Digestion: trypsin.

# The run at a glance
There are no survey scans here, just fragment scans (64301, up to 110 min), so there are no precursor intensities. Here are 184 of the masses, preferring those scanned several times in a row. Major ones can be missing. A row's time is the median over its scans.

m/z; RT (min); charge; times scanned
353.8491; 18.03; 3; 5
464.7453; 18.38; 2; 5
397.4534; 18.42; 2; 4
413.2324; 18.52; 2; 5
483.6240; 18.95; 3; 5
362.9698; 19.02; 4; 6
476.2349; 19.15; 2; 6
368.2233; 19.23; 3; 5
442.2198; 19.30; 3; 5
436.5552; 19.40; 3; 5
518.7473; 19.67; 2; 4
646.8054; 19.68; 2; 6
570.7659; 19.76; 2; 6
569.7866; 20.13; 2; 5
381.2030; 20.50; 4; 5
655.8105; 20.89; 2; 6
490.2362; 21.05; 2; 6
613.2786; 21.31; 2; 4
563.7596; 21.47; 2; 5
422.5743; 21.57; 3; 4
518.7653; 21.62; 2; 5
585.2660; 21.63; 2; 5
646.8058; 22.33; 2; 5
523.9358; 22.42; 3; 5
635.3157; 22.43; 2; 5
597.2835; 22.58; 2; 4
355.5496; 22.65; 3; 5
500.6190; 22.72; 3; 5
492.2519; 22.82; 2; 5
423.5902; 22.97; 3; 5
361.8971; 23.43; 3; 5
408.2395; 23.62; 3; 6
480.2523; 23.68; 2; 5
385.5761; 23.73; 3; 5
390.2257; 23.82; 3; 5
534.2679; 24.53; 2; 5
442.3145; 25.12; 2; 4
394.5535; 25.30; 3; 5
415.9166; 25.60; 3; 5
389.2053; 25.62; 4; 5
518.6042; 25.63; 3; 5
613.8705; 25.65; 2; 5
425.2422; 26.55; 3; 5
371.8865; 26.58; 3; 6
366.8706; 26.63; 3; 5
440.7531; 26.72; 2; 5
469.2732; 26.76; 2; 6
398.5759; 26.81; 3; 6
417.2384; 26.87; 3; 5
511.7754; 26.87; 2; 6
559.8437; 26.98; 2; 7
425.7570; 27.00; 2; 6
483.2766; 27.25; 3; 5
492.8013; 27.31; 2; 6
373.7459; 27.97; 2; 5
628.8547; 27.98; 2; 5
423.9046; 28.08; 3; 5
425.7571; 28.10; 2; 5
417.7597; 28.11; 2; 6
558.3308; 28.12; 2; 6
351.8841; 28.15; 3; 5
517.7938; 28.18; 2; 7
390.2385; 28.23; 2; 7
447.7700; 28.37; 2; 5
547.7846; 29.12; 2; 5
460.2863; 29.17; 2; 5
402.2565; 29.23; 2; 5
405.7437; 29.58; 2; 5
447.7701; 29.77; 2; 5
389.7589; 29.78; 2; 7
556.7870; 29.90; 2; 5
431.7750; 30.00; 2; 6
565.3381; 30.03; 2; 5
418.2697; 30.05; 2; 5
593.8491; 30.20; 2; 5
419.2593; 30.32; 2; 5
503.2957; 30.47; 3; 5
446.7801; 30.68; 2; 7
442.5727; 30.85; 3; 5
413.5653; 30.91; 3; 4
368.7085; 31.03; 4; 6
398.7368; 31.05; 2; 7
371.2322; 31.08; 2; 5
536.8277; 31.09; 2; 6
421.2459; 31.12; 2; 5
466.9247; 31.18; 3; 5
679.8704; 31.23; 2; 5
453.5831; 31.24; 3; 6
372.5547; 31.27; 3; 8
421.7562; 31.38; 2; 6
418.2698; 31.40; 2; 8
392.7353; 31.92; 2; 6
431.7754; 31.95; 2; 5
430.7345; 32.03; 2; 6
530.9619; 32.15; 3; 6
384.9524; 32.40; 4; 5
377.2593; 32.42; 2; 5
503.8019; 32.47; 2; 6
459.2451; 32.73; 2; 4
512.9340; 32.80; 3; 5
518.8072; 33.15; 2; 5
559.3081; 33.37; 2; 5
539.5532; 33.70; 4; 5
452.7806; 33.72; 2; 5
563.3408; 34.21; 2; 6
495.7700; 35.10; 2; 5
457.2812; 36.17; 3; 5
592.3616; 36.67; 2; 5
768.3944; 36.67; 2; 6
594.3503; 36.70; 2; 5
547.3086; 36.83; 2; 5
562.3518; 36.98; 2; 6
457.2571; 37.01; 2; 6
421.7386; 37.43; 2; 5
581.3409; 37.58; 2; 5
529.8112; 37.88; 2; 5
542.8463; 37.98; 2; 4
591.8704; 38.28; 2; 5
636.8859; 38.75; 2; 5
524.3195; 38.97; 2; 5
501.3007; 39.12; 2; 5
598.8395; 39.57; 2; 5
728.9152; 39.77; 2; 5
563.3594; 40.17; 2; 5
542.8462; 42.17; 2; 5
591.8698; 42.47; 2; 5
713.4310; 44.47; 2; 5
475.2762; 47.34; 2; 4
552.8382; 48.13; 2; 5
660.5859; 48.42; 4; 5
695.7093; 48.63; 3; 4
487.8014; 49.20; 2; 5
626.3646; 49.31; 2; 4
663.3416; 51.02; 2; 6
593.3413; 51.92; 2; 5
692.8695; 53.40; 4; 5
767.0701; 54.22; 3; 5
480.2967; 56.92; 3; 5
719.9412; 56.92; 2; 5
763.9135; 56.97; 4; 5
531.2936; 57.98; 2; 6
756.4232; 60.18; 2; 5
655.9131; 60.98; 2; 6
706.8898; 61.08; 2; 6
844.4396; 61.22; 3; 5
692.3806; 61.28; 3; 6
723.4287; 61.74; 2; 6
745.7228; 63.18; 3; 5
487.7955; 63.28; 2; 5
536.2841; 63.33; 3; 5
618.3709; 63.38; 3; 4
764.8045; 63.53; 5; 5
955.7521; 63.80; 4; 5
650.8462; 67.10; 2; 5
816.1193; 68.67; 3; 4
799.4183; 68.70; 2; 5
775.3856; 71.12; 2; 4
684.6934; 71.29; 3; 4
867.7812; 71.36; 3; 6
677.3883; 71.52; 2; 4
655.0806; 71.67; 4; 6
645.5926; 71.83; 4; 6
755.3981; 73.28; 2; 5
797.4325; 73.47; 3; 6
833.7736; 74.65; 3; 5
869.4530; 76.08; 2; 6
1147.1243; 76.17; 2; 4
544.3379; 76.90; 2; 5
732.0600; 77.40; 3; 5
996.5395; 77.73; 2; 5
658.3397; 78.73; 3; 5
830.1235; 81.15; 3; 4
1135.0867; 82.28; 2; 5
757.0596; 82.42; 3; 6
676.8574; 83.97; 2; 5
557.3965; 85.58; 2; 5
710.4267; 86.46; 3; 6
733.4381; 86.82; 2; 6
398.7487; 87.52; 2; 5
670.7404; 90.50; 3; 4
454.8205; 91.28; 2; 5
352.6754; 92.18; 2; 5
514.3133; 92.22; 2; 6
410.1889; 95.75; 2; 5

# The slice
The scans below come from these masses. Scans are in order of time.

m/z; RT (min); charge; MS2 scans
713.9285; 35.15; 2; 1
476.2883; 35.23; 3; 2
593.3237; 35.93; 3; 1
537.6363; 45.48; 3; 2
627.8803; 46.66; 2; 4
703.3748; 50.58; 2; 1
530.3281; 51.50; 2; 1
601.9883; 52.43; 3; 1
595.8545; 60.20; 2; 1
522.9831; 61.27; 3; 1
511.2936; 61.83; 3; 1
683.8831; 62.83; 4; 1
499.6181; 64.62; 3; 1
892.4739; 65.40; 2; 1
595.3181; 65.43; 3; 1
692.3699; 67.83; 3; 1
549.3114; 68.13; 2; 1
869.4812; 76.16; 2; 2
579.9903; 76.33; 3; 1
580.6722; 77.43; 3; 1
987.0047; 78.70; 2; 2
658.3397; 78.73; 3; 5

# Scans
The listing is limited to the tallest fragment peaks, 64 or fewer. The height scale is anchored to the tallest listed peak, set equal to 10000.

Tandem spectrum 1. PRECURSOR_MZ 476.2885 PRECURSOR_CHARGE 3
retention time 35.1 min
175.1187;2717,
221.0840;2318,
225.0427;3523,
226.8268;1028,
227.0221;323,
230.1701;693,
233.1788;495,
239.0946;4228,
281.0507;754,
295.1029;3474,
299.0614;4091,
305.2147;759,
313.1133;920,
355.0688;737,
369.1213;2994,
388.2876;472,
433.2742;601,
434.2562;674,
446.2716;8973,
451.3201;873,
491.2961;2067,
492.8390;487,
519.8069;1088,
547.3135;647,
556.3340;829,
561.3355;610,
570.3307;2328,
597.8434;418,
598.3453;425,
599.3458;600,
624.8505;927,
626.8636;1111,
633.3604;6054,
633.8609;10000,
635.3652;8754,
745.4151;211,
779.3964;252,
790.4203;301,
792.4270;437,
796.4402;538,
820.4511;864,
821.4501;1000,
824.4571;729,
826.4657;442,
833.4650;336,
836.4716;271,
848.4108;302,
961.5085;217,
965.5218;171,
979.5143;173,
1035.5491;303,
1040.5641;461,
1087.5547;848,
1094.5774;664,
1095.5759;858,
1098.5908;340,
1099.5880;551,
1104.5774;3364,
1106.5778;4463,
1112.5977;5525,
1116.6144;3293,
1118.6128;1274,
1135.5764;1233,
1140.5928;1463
Peptide candidates:
1. [+304.2071]-EK[+304.2071]DGTLR (90%)
Assignments: 175.12 y1 | 305.21 tag ion | 434.26 b1 | 446.27 y4 | 491.30 b3++ | 519.81 b4++ | 570.33 b5++

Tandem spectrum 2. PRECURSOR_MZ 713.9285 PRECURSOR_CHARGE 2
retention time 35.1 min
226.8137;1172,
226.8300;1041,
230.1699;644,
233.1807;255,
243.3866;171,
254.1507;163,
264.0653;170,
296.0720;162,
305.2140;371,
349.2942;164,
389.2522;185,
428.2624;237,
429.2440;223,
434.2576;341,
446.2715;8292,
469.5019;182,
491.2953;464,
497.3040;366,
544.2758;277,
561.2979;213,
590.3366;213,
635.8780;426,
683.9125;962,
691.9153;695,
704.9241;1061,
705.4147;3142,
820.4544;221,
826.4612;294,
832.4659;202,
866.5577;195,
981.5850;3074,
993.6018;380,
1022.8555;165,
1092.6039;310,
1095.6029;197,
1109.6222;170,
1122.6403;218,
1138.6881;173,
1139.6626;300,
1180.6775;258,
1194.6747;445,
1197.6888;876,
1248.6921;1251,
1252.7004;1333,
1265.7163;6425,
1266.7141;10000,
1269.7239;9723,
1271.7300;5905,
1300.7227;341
Peptide candidates:
1. [+304.2071]-EK[+304.2071]DGTLR (98%)
Assignments: 305.21 tag ion | 389.25 y3 | 428.26 y4-H2O | 429.24 y4-NH3 | 434.26 b1 | 446.27 y4 | 497.30 y6++ | 544.28 y5-NH3 | 561.30 y5 | 704.92 p-H2O++ | 705.41 p-NH3++ | 866.56 b2 | 981.59 b3 | 993.60 y6 | 1139.66 b5

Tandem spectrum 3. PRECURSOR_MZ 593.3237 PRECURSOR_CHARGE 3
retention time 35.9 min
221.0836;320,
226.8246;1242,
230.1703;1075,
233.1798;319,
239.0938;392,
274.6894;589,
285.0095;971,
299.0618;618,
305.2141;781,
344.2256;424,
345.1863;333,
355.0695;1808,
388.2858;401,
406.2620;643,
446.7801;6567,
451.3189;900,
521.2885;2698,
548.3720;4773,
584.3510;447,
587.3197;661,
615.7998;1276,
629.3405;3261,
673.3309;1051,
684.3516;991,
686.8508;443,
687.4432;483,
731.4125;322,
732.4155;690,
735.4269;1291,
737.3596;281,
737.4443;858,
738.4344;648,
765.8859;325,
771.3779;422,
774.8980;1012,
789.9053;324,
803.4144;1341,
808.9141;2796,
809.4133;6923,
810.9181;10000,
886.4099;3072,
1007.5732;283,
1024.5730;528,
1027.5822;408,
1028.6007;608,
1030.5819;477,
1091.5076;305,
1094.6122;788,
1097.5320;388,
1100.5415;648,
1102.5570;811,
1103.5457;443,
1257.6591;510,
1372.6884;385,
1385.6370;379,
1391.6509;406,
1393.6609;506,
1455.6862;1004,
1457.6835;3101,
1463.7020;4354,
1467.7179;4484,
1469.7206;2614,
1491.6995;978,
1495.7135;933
Peptide candidates:
1. [+304.2071]-TDYSDSTRPK[+304.2071] (99%)
Assignments: 274.69 y2++ | 305.21 tag ion | 344.23 y3-NH3++ | 345.19 STR internal | 406.26 b1 | 446.78 y5++ | 451.32 y1 | 521.29 b2 | 548.37 y2 | 587.32 p-H2O+++ | 615.80 b8++ | 629.34 y8++ | 684.35 b3 | 686.85 y9++ | 687.44 y3-NH3 | 771.38 b4 | 886.41 b5 | 1007.57 y6 | 1094.61 y7 | 1372.69 y9

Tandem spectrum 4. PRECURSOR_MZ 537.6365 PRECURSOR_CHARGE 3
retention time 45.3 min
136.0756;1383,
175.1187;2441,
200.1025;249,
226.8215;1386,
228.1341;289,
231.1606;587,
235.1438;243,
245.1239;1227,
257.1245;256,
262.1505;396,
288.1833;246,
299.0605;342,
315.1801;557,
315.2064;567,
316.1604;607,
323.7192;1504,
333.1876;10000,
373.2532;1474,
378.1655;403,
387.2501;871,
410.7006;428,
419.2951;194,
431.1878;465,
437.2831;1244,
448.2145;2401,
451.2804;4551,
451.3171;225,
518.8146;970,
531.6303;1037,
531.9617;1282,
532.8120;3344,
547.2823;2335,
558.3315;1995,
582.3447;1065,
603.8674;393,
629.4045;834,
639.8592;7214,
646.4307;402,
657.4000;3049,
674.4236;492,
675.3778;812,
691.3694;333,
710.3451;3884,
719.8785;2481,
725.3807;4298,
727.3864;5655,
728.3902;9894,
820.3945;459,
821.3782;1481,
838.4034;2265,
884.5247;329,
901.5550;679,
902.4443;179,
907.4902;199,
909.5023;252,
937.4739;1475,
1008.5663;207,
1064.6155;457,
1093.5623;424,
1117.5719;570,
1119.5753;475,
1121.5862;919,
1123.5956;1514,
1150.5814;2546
Peptide candidates:
1. [+304.2071]-RGGVVQYVDASR (99%)
Assignments: 136.08 immonium Y | 175.12 y1 | 228.13 VQ internal | 231.16 b1++ | 245.12 y2-NH3 | 262.15 y2 | 288.18 b3++ | 315.18 y3-H2O | 316.16 y3-NH3 | 333.19 y3 | 378.17 YVD internal | 387.25 b5++ | 410.70 y7-H2O++ | 431.19 y4-NH3 | 448.21 y4 | 451.28 b6++ | 531.63 p-H2O+++ | 531.96 p-NH3+++ | 532.81 b7++ | 547.28 y5 | 558.33 b3-NH3 | 582.34 b8++ | 639.86 b9++ | 646.43 a4 | 657.40 b4-NH3 | 674.42 b4 | 675.38 b10++ | 710.35 y6 | 820.39 y7-H2O | 821.38 y7-NH3 | 838.40 y7 | 884.52 b6-NH3 | 901.56 b6 | 937.47 y8 | 1064.62 b7 | 1093.56 y10 | 1150.58 y11

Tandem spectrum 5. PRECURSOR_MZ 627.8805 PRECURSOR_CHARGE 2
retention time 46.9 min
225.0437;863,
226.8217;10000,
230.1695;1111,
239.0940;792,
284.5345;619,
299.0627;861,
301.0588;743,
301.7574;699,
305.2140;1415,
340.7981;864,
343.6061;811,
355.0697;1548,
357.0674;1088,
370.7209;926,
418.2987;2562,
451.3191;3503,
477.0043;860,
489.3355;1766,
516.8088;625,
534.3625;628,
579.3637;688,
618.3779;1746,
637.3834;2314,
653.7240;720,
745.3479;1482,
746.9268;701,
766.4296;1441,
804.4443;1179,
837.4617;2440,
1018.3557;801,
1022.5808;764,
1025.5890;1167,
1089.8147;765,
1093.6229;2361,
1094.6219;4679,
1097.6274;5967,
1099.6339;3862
Peptide candidates: unidentified

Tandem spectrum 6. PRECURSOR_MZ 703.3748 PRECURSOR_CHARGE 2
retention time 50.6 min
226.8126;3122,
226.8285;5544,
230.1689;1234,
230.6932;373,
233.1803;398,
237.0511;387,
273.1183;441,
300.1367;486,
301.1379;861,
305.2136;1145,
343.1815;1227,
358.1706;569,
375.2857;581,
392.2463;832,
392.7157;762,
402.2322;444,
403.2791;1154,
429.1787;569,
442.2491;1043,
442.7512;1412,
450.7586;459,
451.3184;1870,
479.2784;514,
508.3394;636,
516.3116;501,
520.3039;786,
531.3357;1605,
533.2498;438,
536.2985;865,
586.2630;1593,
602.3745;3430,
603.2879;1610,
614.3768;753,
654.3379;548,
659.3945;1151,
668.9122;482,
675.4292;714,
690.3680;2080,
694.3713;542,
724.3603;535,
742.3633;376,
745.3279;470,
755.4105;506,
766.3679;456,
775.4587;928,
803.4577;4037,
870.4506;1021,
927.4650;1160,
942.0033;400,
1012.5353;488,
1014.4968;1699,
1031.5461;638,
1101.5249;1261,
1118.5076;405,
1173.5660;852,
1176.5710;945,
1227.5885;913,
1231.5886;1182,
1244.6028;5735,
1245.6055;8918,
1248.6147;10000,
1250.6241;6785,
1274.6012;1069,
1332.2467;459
Peptide candidates:
1. [+304.2071]-SSGPGLPMAER (99%)
Assignments: 305.21 tag ion | 358.17 y3-NH3 | 392.25 b1 | 479.28 b2 | 536.30 b3 | 586.26 y5-NH3 | 603.29 y5 | 690.37 b5 | 694.37 p-H2O++ | 775.46 a6 | 803.46 b6 | 870.45 y8 | 927.47 y9 | 1014.50 y10 | 1031.55 b8

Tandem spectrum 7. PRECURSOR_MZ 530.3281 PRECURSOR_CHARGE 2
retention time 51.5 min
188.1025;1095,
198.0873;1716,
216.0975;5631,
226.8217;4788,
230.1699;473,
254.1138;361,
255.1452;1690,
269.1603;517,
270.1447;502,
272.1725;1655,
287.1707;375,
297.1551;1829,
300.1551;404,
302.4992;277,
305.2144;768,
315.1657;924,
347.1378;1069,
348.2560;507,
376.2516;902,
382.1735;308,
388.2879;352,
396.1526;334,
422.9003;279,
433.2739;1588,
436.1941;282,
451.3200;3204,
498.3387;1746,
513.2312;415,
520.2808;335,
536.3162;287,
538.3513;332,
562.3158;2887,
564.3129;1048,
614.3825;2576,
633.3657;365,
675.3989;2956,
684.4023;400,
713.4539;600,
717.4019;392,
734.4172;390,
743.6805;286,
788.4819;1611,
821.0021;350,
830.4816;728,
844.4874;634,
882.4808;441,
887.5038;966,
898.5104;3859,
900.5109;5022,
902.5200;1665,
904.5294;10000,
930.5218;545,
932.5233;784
Peptide candidates:
1. [+304.2071]-AGEIIPR (55%)
2. something else (45%)
Assignments: 255.15 y2-NH3 | 272.17 y2 | 300.16 GEI internal | 305.21 tag ion | 348.26 a1 | 376.25 b1 | 433.27 b2 | 498.34 y4 | 562.32 b3 | 675.40 b4 | 684.40 y6 | 788.48 b5

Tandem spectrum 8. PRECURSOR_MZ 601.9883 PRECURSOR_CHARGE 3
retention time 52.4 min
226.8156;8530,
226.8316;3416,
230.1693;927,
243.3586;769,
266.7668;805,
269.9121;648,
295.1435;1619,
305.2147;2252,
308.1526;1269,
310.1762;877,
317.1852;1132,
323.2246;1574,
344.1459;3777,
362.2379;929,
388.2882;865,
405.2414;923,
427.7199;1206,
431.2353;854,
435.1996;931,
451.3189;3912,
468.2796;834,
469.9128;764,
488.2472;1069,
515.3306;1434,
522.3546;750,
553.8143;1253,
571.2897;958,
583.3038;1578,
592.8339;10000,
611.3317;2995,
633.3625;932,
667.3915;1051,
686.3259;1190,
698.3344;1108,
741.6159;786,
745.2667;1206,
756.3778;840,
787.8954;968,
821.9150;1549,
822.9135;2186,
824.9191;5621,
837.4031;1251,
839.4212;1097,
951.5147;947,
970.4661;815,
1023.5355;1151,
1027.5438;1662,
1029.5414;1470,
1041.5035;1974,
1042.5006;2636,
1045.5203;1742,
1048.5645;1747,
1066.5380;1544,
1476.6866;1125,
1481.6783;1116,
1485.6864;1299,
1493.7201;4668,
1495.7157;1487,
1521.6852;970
Peptide candidates:
1. [+304.2071]-YDDRPWSEK[+304.2071] (90%)
Assignments: 305.21 tag ion | 427.72 b4++ | 451.32 y1 | 468.28 b1 | 553.81 y6++ | 583.30 b2 | 611.33 y7++ | 667.39 y3 | 698.33 b3 | 837.40 b4-NH3

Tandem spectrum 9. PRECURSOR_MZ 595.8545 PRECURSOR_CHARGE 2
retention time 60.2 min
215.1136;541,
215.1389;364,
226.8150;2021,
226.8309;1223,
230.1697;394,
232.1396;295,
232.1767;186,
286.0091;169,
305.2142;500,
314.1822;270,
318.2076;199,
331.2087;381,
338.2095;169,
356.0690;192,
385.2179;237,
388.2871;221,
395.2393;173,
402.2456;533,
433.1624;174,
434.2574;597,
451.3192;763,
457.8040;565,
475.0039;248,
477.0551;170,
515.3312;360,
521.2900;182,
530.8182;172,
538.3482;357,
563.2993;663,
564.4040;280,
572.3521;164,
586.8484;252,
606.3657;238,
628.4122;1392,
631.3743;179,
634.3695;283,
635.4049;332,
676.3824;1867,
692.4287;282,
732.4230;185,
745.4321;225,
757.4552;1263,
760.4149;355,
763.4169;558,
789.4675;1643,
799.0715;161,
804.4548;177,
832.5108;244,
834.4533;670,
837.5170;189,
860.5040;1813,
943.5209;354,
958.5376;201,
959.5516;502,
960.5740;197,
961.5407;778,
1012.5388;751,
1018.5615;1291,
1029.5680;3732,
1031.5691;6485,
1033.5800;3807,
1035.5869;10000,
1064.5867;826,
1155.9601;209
Peptide candidates:
1. [+304.2071]-EELLAVGR (99%)
Assignments: 215.11 y2-NH3 | 232.14 y2 | 305.21 tag ion | 314.18 y3-NH3 | 331.21 y3 | 385.22 y4-NH3 | 402.25 y4 | 434.26 b1 | 515.33 y5 | 563.30 b2 | 586.85 p-H2O++ | 628.41 y6 | 676.38 b3 | 757.46 y7 | 789.47 b4 | 832.51 a5 | 860.50 b5

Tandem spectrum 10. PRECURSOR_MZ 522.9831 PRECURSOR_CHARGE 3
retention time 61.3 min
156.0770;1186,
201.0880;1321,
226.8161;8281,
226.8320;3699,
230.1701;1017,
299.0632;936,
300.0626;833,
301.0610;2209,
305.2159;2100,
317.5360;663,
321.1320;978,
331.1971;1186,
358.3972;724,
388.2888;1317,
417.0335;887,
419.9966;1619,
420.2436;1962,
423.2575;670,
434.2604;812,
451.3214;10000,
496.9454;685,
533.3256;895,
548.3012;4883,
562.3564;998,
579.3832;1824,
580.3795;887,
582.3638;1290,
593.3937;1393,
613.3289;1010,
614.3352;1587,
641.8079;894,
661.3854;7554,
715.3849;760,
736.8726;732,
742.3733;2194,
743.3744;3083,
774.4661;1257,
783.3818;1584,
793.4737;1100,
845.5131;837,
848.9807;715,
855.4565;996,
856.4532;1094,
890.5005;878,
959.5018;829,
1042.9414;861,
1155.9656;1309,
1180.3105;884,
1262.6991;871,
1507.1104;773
Peptide candidates:
1. [+304.2071]-N[+0.9840]QLLAEAAK[+304.2071] (98%)
Assignments: 305.22 tag ion | 420.24 b1 | 451.32 y1 | 548.30 b2 | 593.39 y3 | 661.39 b3 | 774.47 b4 | 793.47 y5 | 845.51 b5

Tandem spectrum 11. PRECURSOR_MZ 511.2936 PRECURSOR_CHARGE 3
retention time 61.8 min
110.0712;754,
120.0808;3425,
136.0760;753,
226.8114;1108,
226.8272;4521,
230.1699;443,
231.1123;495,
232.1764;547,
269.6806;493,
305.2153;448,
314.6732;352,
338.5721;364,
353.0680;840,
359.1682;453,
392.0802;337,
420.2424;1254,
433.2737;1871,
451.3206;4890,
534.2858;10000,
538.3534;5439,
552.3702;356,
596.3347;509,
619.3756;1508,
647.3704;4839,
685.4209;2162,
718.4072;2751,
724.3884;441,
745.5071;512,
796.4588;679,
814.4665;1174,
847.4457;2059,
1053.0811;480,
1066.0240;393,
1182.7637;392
Peptide candidates:
1. [+304.2071]-DNLAEFSK[+304.2071] (99%)
Assignments: 120.08 immonium F | 269.68 y2++ | 305.22 tag ion | 420.24 b1 | 451.32 y1 | 534.29 b2 | 538.35 y2 | 619.38 a3 | 647.37 b3 | 685.42 y3 | 718.41 b4 | 796.46 y4-H2O | 814.47 y4 | 847.45 b5

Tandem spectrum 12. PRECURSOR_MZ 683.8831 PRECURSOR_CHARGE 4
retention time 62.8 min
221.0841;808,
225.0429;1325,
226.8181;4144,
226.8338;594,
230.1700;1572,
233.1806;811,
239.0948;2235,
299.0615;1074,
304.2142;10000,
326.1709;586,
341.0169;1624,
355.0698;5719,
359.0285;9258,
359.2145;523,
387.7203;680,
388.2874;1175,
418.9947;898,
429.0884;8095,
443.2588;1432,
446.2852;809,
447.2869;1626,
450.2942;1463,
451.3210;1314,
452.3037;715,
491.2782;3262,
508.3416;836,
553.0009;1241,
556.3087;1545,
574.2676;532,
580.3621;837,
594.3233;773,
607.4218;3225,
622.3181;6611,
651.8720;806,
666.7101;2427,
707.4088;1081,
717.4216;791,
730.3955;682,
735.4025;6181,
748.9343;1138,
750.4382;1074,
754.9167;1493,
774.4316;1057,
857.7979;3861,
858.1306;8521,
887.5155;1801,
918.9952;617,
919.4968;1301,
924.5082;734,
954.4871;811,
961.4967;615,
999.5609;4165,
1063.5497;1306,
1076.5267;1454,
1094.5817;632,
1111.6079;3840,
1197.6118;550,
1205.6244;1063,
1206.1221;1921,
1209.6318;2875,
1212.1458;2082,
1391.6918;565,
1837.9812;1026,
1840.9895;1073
Peptide candidates:
1. [+304.2071]-GEMIPEDK[+304.2071]IPEYDK[+304.2071]R (99%)
Assignments: 304.21 y2++ | 443.26 y4++ | 491.28 b2 | 553.00 y8+++ | 556.31 y6++ | 594.32 a3 | 607.42 y2 | 622.32 b3 | 666.71 y11+++ | 707.41 a4 | 735.40 b4 | 754.92 b8++ | 774.43 PEDK[+304.2071] internal | 887.52 PEDK[+304.2071]I internal | 924.51 b11++ | 961.50 b6 | 999.56 y11++ | 1063.55 b13++ | 1076.53 b7 | 1094.58 y6-NH3 | 1111.61 y6

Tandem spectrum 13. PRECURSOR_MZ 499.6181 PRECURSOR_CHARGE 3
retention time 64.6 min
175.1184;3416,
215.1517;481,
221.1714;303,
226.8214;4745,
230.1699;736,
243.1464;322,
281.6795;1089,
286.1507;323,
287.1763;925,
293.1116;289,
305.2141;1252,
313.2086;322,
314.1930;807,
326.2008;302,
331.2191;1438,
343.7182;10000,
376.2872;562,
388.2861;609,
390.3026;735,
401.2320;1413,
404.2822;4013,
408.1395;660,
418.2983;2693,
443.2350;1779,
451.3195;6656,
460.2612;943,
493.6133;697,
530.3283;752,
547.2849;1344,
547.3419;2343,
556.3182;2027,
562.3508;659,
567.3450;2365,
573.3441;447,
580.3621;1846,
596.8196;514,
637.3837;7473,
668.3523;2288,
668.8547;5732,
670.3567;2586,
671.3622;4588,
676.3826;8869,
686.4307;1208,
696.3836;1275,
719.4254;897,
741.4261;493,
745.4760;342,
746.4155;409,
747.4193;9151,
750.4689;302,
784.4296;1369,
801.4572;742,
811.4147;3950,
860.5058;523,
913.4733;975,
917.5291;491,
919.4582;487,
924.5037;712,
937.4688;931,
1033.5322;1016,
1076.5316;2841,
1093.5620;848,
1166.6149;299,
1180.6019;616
Peptide candidates:
1. [+304.2071]-VYEDLLERR (99%)
Assignments: 175.12 y1 | 287.18 y4++ | 305.21 tag ion | 313.21 y2-H2O | 314.19 y2-NH3 | 331.22 y2 | 343.72 y5++ | 376.29 a1 | 401.23 y6++ | 404.28 b1 | 408.14 YED internal | 443.24 y3-NH3 | 460.26 y3 | 493.61 p-H2O+++ | 547.28 y8++ | 556.32 y4-NH3 | 567.35 b2 | 573.34 y4 | 686.43 y5 | 696.38 b3 | 784.43 y6-NH3 | 801.46 y6 | 811.41 b4 | 913.47 y7-NH3 | 924.50 b5 | 1076.53 y8-NH3 | 1093.56 y8 | 1166.61 b7
Another precursor seems to contribute: [+304.2071]-IEEALGEK[+304.2071], charge 3, m/z 499.63; its peaks: 451.32 y1 | 547.34 b2 | 580.36 y2 | 637.38 y3 | 676.38 b3 | 747.42 b4 | 750.47 y4 | 860.51 b5 | 917.53 b6

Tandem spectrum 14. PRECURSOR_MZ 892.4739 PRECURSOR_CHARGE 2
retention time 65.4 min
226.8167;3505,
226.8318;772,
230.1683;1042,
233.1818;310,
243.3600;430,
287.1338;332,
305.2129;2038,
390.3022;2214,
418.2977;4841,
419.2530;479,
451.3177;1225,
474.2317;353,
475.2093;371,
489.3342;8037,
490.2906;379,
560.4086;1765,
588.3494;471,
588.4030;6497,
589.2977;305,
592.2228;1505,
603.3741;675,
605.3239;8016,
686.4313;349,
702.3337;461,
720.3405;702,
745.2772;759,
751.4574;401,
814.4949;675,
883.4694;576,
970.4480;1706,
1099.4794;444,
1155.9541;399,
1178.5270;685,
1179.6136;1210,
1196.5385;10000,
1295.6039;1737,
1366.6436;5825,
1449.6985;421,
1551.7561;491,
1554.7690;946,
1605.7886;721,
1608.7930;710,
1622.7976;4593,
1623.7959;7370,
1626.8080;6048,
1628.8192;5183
Peptide candidates:
1. [+304.2071]-IAVPESYDISTER (99%)
Assignments: 287.13 y2-NH3 | 305.21 tag ion | 390.30 a1 | 418.30 b1 | 474.23 y4-H2O | 475.21 y4-NH3 | 489.33 b2 | 560.41 a3 | 588.40 b3 | 592.22 PESYD internal | 605.32 y5 | 702.33 y6-H2O | 720.34 y6 | 814.49 b5 | 883.47 p-H2O++ | 970.45 y8 | 1099.48 y9 | 1178.53 y10-H2O | 1179.61 b8 | 1196.54 y10 | 1295.60 y11 | 1366.64 y12

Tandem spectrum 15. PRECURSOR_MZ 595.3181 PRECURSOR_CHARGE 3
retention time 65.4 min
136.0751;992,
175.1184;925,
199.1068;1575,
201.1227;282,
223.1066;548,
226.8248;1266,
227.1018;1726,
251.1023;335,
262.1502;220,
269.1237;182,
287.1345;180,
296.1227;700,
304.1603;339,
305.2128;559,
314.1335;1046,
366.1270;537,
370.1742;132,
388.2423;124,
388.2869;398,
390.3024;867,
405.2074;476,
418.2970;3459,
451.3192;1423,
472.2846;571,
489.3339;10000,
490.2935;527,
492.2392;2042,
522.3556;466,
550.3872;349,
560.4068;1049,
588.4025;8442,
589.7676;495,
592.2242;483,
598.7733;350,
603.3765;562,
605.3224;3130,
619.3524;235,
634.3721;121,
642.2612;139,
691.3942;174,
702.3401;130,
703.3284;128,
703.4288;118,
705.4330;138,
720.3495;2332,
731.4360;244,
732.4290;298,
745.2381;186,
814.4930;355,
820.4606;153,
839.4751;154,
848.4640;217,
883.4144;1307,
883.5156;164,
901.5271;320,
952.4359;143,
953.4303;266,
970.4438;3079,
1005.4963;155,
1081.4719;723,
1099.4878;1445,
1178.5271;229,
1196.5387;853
The same neutral mass as scan 14, in a different charge state and at about the same time. Recurring here: that scan's b2, b3, b5, y5, y6, y8, y9 and y10.
Peptide candidates:
1. [+304.2071]-IAVPESYDISTER (99%)
Assignments: 136.08 immonium Y | 175.12 y1 | 199.11 PE-CO internal | 201.12 IS internal | 223.11 SY-CO internal | 227.10 PE internal | 251.10 SY internal | 287.13 y2-NH3 | 296.12 PES-H2O internal | 304.16 y2 | 305.21 tag ion | 314.13 PES internal | 366.13 SYD internal | 390.30 a1 | 405.21 y3 | 418.30 b1 | 489.33 b2 | 492.24 y4 | 560.41 a3 | 588.40 b3 | 589.77 y10-H2O++ | 592.22 PESYD internal | 598.77 y10++ | 605.32 y5 | 702.34 y6-H2O | 703.33 y6-NH3 | 720.35 y6 | 814.49 b5 | 883.41 y7 | 883.52 b6-H2O | 901.53 b6 | 952.44 y8-H2O | 970.44 y8 | 1081.47 y9-H2O | 1099.49 y9 | 1178.53 y10-H2O | 1196.54 y10

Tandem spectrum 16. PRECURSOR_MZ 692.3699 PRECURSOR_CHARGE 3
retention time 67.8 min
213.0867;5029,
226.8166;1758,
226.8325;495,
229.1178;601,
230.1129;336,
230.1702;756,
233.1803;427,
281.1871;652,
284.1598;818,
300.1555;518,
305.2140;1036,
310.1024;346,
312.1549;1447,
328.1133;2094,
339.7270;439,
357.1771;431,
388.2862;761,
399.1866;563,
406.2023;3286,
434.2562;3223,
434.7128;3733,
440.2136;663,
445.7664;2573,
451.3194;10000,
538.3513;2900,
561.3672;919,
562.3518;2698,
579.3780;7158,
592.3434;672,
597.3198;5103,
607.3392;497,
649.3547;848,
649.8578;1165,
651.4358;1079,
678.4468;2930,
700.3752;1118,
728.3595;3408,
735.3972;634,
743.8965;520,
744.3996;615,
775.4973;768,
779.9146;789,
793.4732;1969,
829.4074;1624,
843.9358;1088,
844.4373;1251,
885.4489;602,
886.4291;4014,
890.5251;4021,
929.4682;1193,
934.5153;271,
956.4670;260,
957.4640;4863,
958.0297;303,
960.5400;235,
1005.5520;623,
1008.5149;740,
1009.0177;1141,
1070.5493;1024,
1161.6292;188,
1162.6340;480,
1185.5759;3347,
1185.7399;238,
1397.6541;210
Peptide candidates:
1. [+304.2071]-EYMTGALDPDVQK[+304.2071] (99%)
Assignments: 213.09 DP internal | 229.12 LD internal | 230.11 TGA internal | 300.16 ALD internal | 305.21 tag ion | 312.15 PDV internal | 328.11 DPD internal | 339.73 y3++ | 357.18 GALD internal | 434.26 b1 | 440.21 PDVQ internal | 445.77 y5++ | 451.32 y1 | 561.37 y2-H2O | 562.35 y2-NH3 | 579.38 y2 | 597.32 b2 | 678.45 y3 | 728.36 b3 | 793.47 y4 | 829.41 b4 | 886.43 b5 | 890.53 y5 | 929.47 a6 | 957.46 b6 | 1005.55 y6 | 1070.55 b7 | 1185.58 b8 | 1397.65 b10

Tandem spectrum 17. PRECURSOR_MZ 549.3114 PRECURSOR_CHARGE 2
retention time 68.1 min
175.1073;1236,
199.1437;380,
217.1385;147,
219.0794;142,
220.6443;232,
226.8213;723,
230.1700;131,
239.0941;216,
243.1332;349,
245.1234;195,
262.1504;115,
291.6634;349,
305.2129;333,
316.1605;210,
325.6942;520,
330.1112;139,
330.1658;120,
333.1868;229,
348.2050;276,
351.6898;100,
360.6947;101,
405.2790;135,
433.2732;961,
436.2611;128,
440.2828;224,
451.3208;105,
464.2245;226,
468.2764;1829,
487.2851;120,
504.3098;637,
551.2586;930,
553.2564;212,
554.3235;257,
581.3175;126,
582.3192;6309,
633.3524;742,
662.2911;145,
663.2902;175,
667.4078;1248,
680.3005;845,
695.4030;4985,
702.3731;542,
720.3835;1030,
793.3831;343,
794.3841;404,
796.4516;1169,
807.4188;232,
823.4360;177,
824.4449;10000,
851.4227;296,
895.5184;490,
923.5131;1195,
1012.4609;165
Peptide candidates:
1. [+304.2071]-YNLEVVG (35%)
2. something else (65%)
Assignments: 175.11 y2 | 199.14 VV internal | 243.13 LE internal | 305.21 tag ion | 440.28 a1 | 468.28 b1 | 554.32 a2 | 582.32 b2 | 667.41 a3 | 695.40 b3 | 796.45 a4 | 807.42 b4-NH3 | 824.44 b4 | 895.52 a5 | 923.51 b5
Another precursor seems to contribute: [+304.2071]-QAESMLESMASR, charge 3, m/z 548.61; its peaks: 262.15 y2 | 333.19 y3 | 464.22 y4 | 504.31 b2 | 551.26 y5 | 633.35 b3 | 680.30 y6 | 720.38 b4 | 793.38 y7 | 851.42 b5

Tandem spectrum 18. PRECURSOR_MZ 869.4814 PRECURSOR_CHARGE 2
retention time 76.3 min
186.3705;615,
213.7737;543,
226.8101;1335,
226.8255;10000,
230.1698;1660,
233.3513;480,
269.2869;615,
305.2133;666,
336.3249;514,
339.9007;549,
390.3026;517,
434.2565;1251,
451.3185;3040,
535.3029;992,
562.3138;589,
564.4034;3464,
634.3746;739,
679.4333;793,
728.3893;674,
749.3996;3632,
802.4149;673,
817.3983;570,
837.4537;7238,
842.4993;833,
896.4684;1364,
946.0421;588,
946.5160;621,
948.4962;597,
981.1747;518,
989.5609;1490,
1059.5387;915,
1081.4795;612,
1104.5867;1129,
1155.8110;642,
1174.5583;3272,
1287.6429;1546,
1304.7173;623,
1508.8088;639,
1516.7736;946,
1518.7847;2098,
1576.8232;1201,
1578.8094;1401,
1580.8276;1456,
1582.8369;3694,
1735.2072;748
Peptide candidates:
1. [+304.2071]-ETVDFYDLK[+304.2071] (99%)
Assignments: 305.21 tag ion | 434.26 b1 | 451.32 y1 | 535.30 b2 | 564.40 y2 | 634.37 b3 | 679.43 y3 | 749.40 b4 | 842.50 y4 | 896.47 b5 | 989.56 y5 | 1059.54 b6 | 1104.59 y6 | 1174.56 b7 | 1287.64 b8 | 1304.72 y8

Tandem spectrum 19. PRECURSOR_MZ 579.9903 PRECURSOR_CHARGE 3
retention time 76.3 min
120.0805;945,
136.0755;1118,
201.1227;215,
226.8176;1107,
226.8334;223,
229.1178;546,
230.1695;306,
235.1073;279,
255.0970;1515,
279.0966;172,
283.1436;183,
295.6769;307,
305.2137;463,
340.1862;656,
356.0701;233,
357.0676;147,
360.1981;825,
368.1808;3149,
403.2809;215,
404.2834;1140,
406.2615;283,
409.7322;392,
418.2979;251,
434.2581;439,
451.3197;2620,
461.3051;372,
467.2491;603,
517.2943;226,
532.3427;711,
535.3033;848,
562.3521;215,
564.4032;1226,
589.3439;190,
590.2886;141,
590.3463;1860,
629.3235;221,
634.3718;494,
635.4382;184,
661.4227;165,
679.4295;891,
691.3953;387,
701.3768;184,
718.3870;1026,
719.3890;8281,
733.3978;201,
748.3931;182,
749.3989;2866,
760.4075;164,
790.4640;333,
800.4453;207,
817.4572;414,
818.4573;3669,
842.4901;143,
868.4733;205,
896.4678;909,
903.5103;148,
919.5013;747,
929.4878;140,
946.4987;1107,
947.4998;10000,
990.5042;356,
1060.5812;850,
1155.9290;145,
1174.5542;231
The same neutral mass as scan 18, in a different charge state and at about the same time. The peaks in common include scan 18's b3, b4, b5, b7, y1, y2, y3 and y4.
Peptide candidates:
1. [+304.2071]-ETVDFYDLK[+304.2071] (99%)
Assignments: 120.08 immonium F | 136.08 immonium Y | 305.21 tag ion | 406.26 a1 | 434.26 b1 | 451.32 y1 | 517.29 b2-H2O | 535.30 b2 | 564.40 y2 | 634.37 b3 | 661.42 y3-H2O | 679.43 y3 | 749.40 b4 | 842.49 y4 | 868.47 a5 | 896.47 b5 | 1174.55 b7

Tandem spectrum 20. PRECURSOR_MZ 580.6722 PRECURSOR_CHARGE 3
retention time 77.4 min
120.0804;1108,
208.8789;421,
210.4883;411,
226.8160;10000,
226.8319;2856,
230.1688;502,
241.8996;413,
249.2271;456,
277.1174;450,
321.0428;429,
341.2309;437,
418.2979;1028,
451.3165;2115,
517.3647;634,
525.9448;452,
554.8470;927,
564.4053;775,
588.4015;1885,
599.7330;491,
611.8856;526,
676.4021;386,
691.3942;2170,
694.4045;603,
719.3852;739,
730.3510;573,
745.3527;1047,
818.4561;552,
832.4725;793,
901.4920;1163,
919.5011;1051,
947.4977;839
Peptide candidates: unknown

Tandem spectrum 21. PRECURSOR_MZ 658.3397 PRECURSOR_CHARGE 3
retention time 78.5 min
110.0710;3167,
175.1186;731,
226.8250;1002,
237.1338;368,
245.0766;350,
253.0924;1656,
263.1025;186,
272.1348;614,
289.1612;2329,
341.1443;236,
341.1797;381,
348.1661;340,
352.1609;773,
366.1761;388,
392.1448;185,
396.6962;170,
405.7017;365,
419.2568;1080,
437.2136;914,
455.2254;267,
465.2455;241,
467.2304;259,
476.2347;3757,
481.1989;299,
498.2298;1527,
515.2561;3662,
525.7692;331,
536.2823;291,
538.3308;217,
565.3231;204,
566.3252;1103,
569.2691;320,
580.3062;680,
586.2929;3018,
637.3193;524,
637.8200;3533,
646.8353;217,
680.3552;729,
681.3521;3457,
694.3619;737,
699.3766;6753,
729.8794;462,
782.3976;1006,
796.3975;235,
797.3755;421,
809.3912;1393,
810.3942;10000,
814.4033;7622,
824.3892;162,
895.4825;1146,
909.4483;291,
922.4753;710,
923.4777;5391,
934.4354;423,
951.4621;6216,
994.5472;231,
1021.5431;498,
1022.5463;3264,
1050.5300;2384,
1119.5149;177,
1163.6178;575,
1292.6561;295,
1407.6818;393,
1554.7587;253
Peptide candidates:
1. [+304.2071]-NFDEIVHDLAPENR (99%)
Assignments: 110.07 immonium H | 175.12 y1 | 237.13 VH internal | 245.08 DE internal | 253.09 HD internal | 263.10 FD internal | 272.13 y2-NH3 | 289.16 y2 | 341.14 PEN internal | 352.16 VHD internal | 366.18 HDL internal | 392.14 FDE internal | 419.26 b1 | 437.21 HDLA internal | 465.25 IVHD internal | 467.23 y8-H2O++ | 476.23 y8++ | 498.23 y4-NH3 | 515.26 y4 | 525.77 y9++ | 538.33 a2 | 566.33 b2 | 569.27 y5-NH3 | 580.31 b7++ | 586.29 y5 | 637.82 b8++ | 646.84 y11++ | 681.35 b3 | 694.36 b9++ | 699.38 y6 | 729.88 b10++ | 782.40 a4 | 796.40 y7-H2O | 797.38 y7-NH3 | 810.39 b4 | 814.40 y7 | 895.48 a5 | 923.48 b5 | 934.44 y8-NH3 | 951.46 y8 | 994.55 a6 | 1022.55 b6 | 1050.53 y9 | 1163.62 y10 | 1292.66 y11 | 1407.68 y12 | 1554.76 y13

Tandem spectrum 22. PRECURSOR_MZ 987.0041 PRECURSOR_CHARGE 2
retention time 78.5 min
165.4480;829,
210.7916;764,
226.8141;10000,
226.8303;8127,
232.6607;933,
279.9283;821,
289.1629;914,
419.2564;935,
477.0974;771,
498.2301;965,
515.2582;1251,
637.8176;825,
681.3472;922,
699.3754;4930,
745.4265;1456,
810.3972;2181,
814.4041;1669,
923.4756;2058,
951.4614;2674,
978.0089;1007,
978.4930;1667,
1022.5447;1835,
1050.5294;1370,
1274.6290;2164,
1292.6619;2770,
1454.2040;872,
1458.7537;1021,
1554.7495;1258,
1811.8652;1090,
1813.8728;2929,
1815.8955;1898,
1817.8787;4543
Same neutral mass as scan 21, at another charge and at about the same time. The peaks in common include that scan's y2, y4, y6, y7, y8, y9, y11 and y13.
Peptide candidates:
1. [+304.2071]-NFDEIVHDLAPENR (99%)
Assignments: 289.16 y2 | 419.26 b1 | 498.23 y4-NH3 | 515.26 y4 | 637.82 b8++ | 681.35 b3 | 699.38 y6 | 810.40 b4 | 814.40 y7 | 923.48 b5 | 951.46 y8 | 978.49 p-NH3++ | 1022.54 b6 | 1050.53 y9 | 1274.63 b8 | 1292.66 y11 | 1458.75 b10 | 1554.75 y13

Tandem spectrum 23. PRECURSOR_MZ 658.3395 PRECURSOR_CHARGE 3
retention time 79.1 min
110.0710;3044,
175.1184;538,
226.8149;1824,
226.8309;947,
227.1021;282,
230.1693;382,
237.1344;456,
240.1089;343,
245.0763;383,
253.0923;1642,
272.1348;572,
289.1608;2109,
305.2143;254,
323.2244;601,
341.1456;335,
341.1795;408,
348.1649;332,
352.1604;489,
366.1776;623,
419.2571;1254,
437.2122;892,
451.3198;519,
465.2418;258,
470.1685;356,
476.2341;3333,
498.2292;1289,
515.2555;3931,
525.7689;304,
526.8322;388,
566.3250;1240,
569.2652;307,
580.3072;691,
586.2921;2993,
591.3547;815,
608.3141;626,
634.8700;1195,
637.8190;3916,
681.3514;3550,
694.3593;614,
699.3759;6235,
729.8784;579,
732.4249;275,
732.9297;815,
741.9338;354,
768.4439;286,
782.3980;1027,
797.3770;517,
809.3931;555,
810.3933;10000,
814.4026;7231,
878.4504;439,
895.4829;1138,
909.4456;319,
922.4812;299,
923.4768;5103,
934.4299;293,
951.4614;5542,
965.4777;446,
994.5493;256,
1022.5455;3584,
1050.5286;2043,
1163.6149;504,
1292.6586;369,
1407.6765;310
Same precursor as scan 21. Recurring here: scan 21's y7, y8, y8++, y9, y9++, y10, y11 and y12.
Peptide candidates:
1. [+304.2071]-NFDEIVHDLAPENR (99%)
Assignments: 110.07 immonium H | 175.12 y1 | 227.10 PE internal | 237.13 VH internal | 245.08 DE internal | 253.09 HD internal | 272.13 y2-NH3 | 289.16 y2 | 305.21 tag ion | 341.15 PEN internal | 352.16 VHD internal | 366.18 HDL internal | 419.26 b1 | 437.21 HDLA internal | 465.24 IVHD internal | 476.23 y8++ | 498.23 y4-NH3 | 515.26 y4 | 525.77 y9++ | 566.33 b2 | 569.27 y5-NH3 | 580.31 b7++ | 586.29 y5 | 637.82 b8++ | 681.35 b3 | 694.36 b9++ | 699.38 y6 | 729.88 b10++ | 782.40 a4 | 797.38 y7-NH3 | 810.39 b4 | 814.40 y7 | 895.48 a5 | 923.48 b5 | 934.43 y8-NH3 | 951.46 y8 | 994.55 a6 | 1022.55 b6 | 1050.53 y9 | 1163.61 y10 | 1292.66 y11 | 1407.68 y12

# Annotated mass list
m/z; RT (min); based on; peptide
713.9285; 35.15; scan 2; [+304.2071]-EK[+304.2071]DGTLR
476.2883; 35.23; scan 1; [+304.2071]-EK[+304.2071]DGTLR
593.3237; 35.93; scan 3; [+304.2071]-TDYSDSTRPK[+304.2071]
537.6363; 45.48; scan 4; [+304.2071]-RGGVVQYVDASR
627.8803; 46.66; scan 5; no label
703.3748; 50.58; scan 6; [+304.2071]-SSGPGLPMAER
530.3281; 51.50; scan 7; [+304.2071]-AGEIIPR (uncertain)
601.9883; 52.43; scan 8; [+304.2071]-YDDRPWSEK[+304.2071]
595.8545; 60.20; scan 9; [+304.2071]-EELLAVGR
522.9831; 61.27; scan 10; [+304.2071]-N[+0.9840]QLLAEAAK[+304.2071]
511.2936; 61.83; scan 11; [+304.2071]-DNLAEFSK[+304.2071]
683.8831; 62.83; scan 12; [+304.2071]-GEMIPEDK[+304.2071]IPEYDK[+304.2071]R
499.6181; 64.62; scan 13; [+304.2071]-VYEDLLERR
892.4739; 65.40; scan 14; [+304.2071]-IAVPESYDISTER
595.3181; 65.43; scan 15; [+304.2071]-IAVPESYDISTER
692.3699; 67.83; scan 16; [+304.2071]-EYMTGALDPDVQK[+304.2071]
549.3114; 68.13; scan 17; [+304.2071]-YNLEVVG (only a guess)
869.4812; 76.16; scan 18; [+304.2071]-ETVDFYDLK[+304.2071]
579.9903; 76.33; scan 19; [+304.2071]-ETVDFYDLK[+304.2071]
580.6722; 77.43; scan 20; no label
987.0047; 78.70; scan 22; [+304.2071]-NFDEIVHDLAPENR
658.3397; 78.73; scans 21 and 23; [+304.2071]-NFDEIVHDLAPENR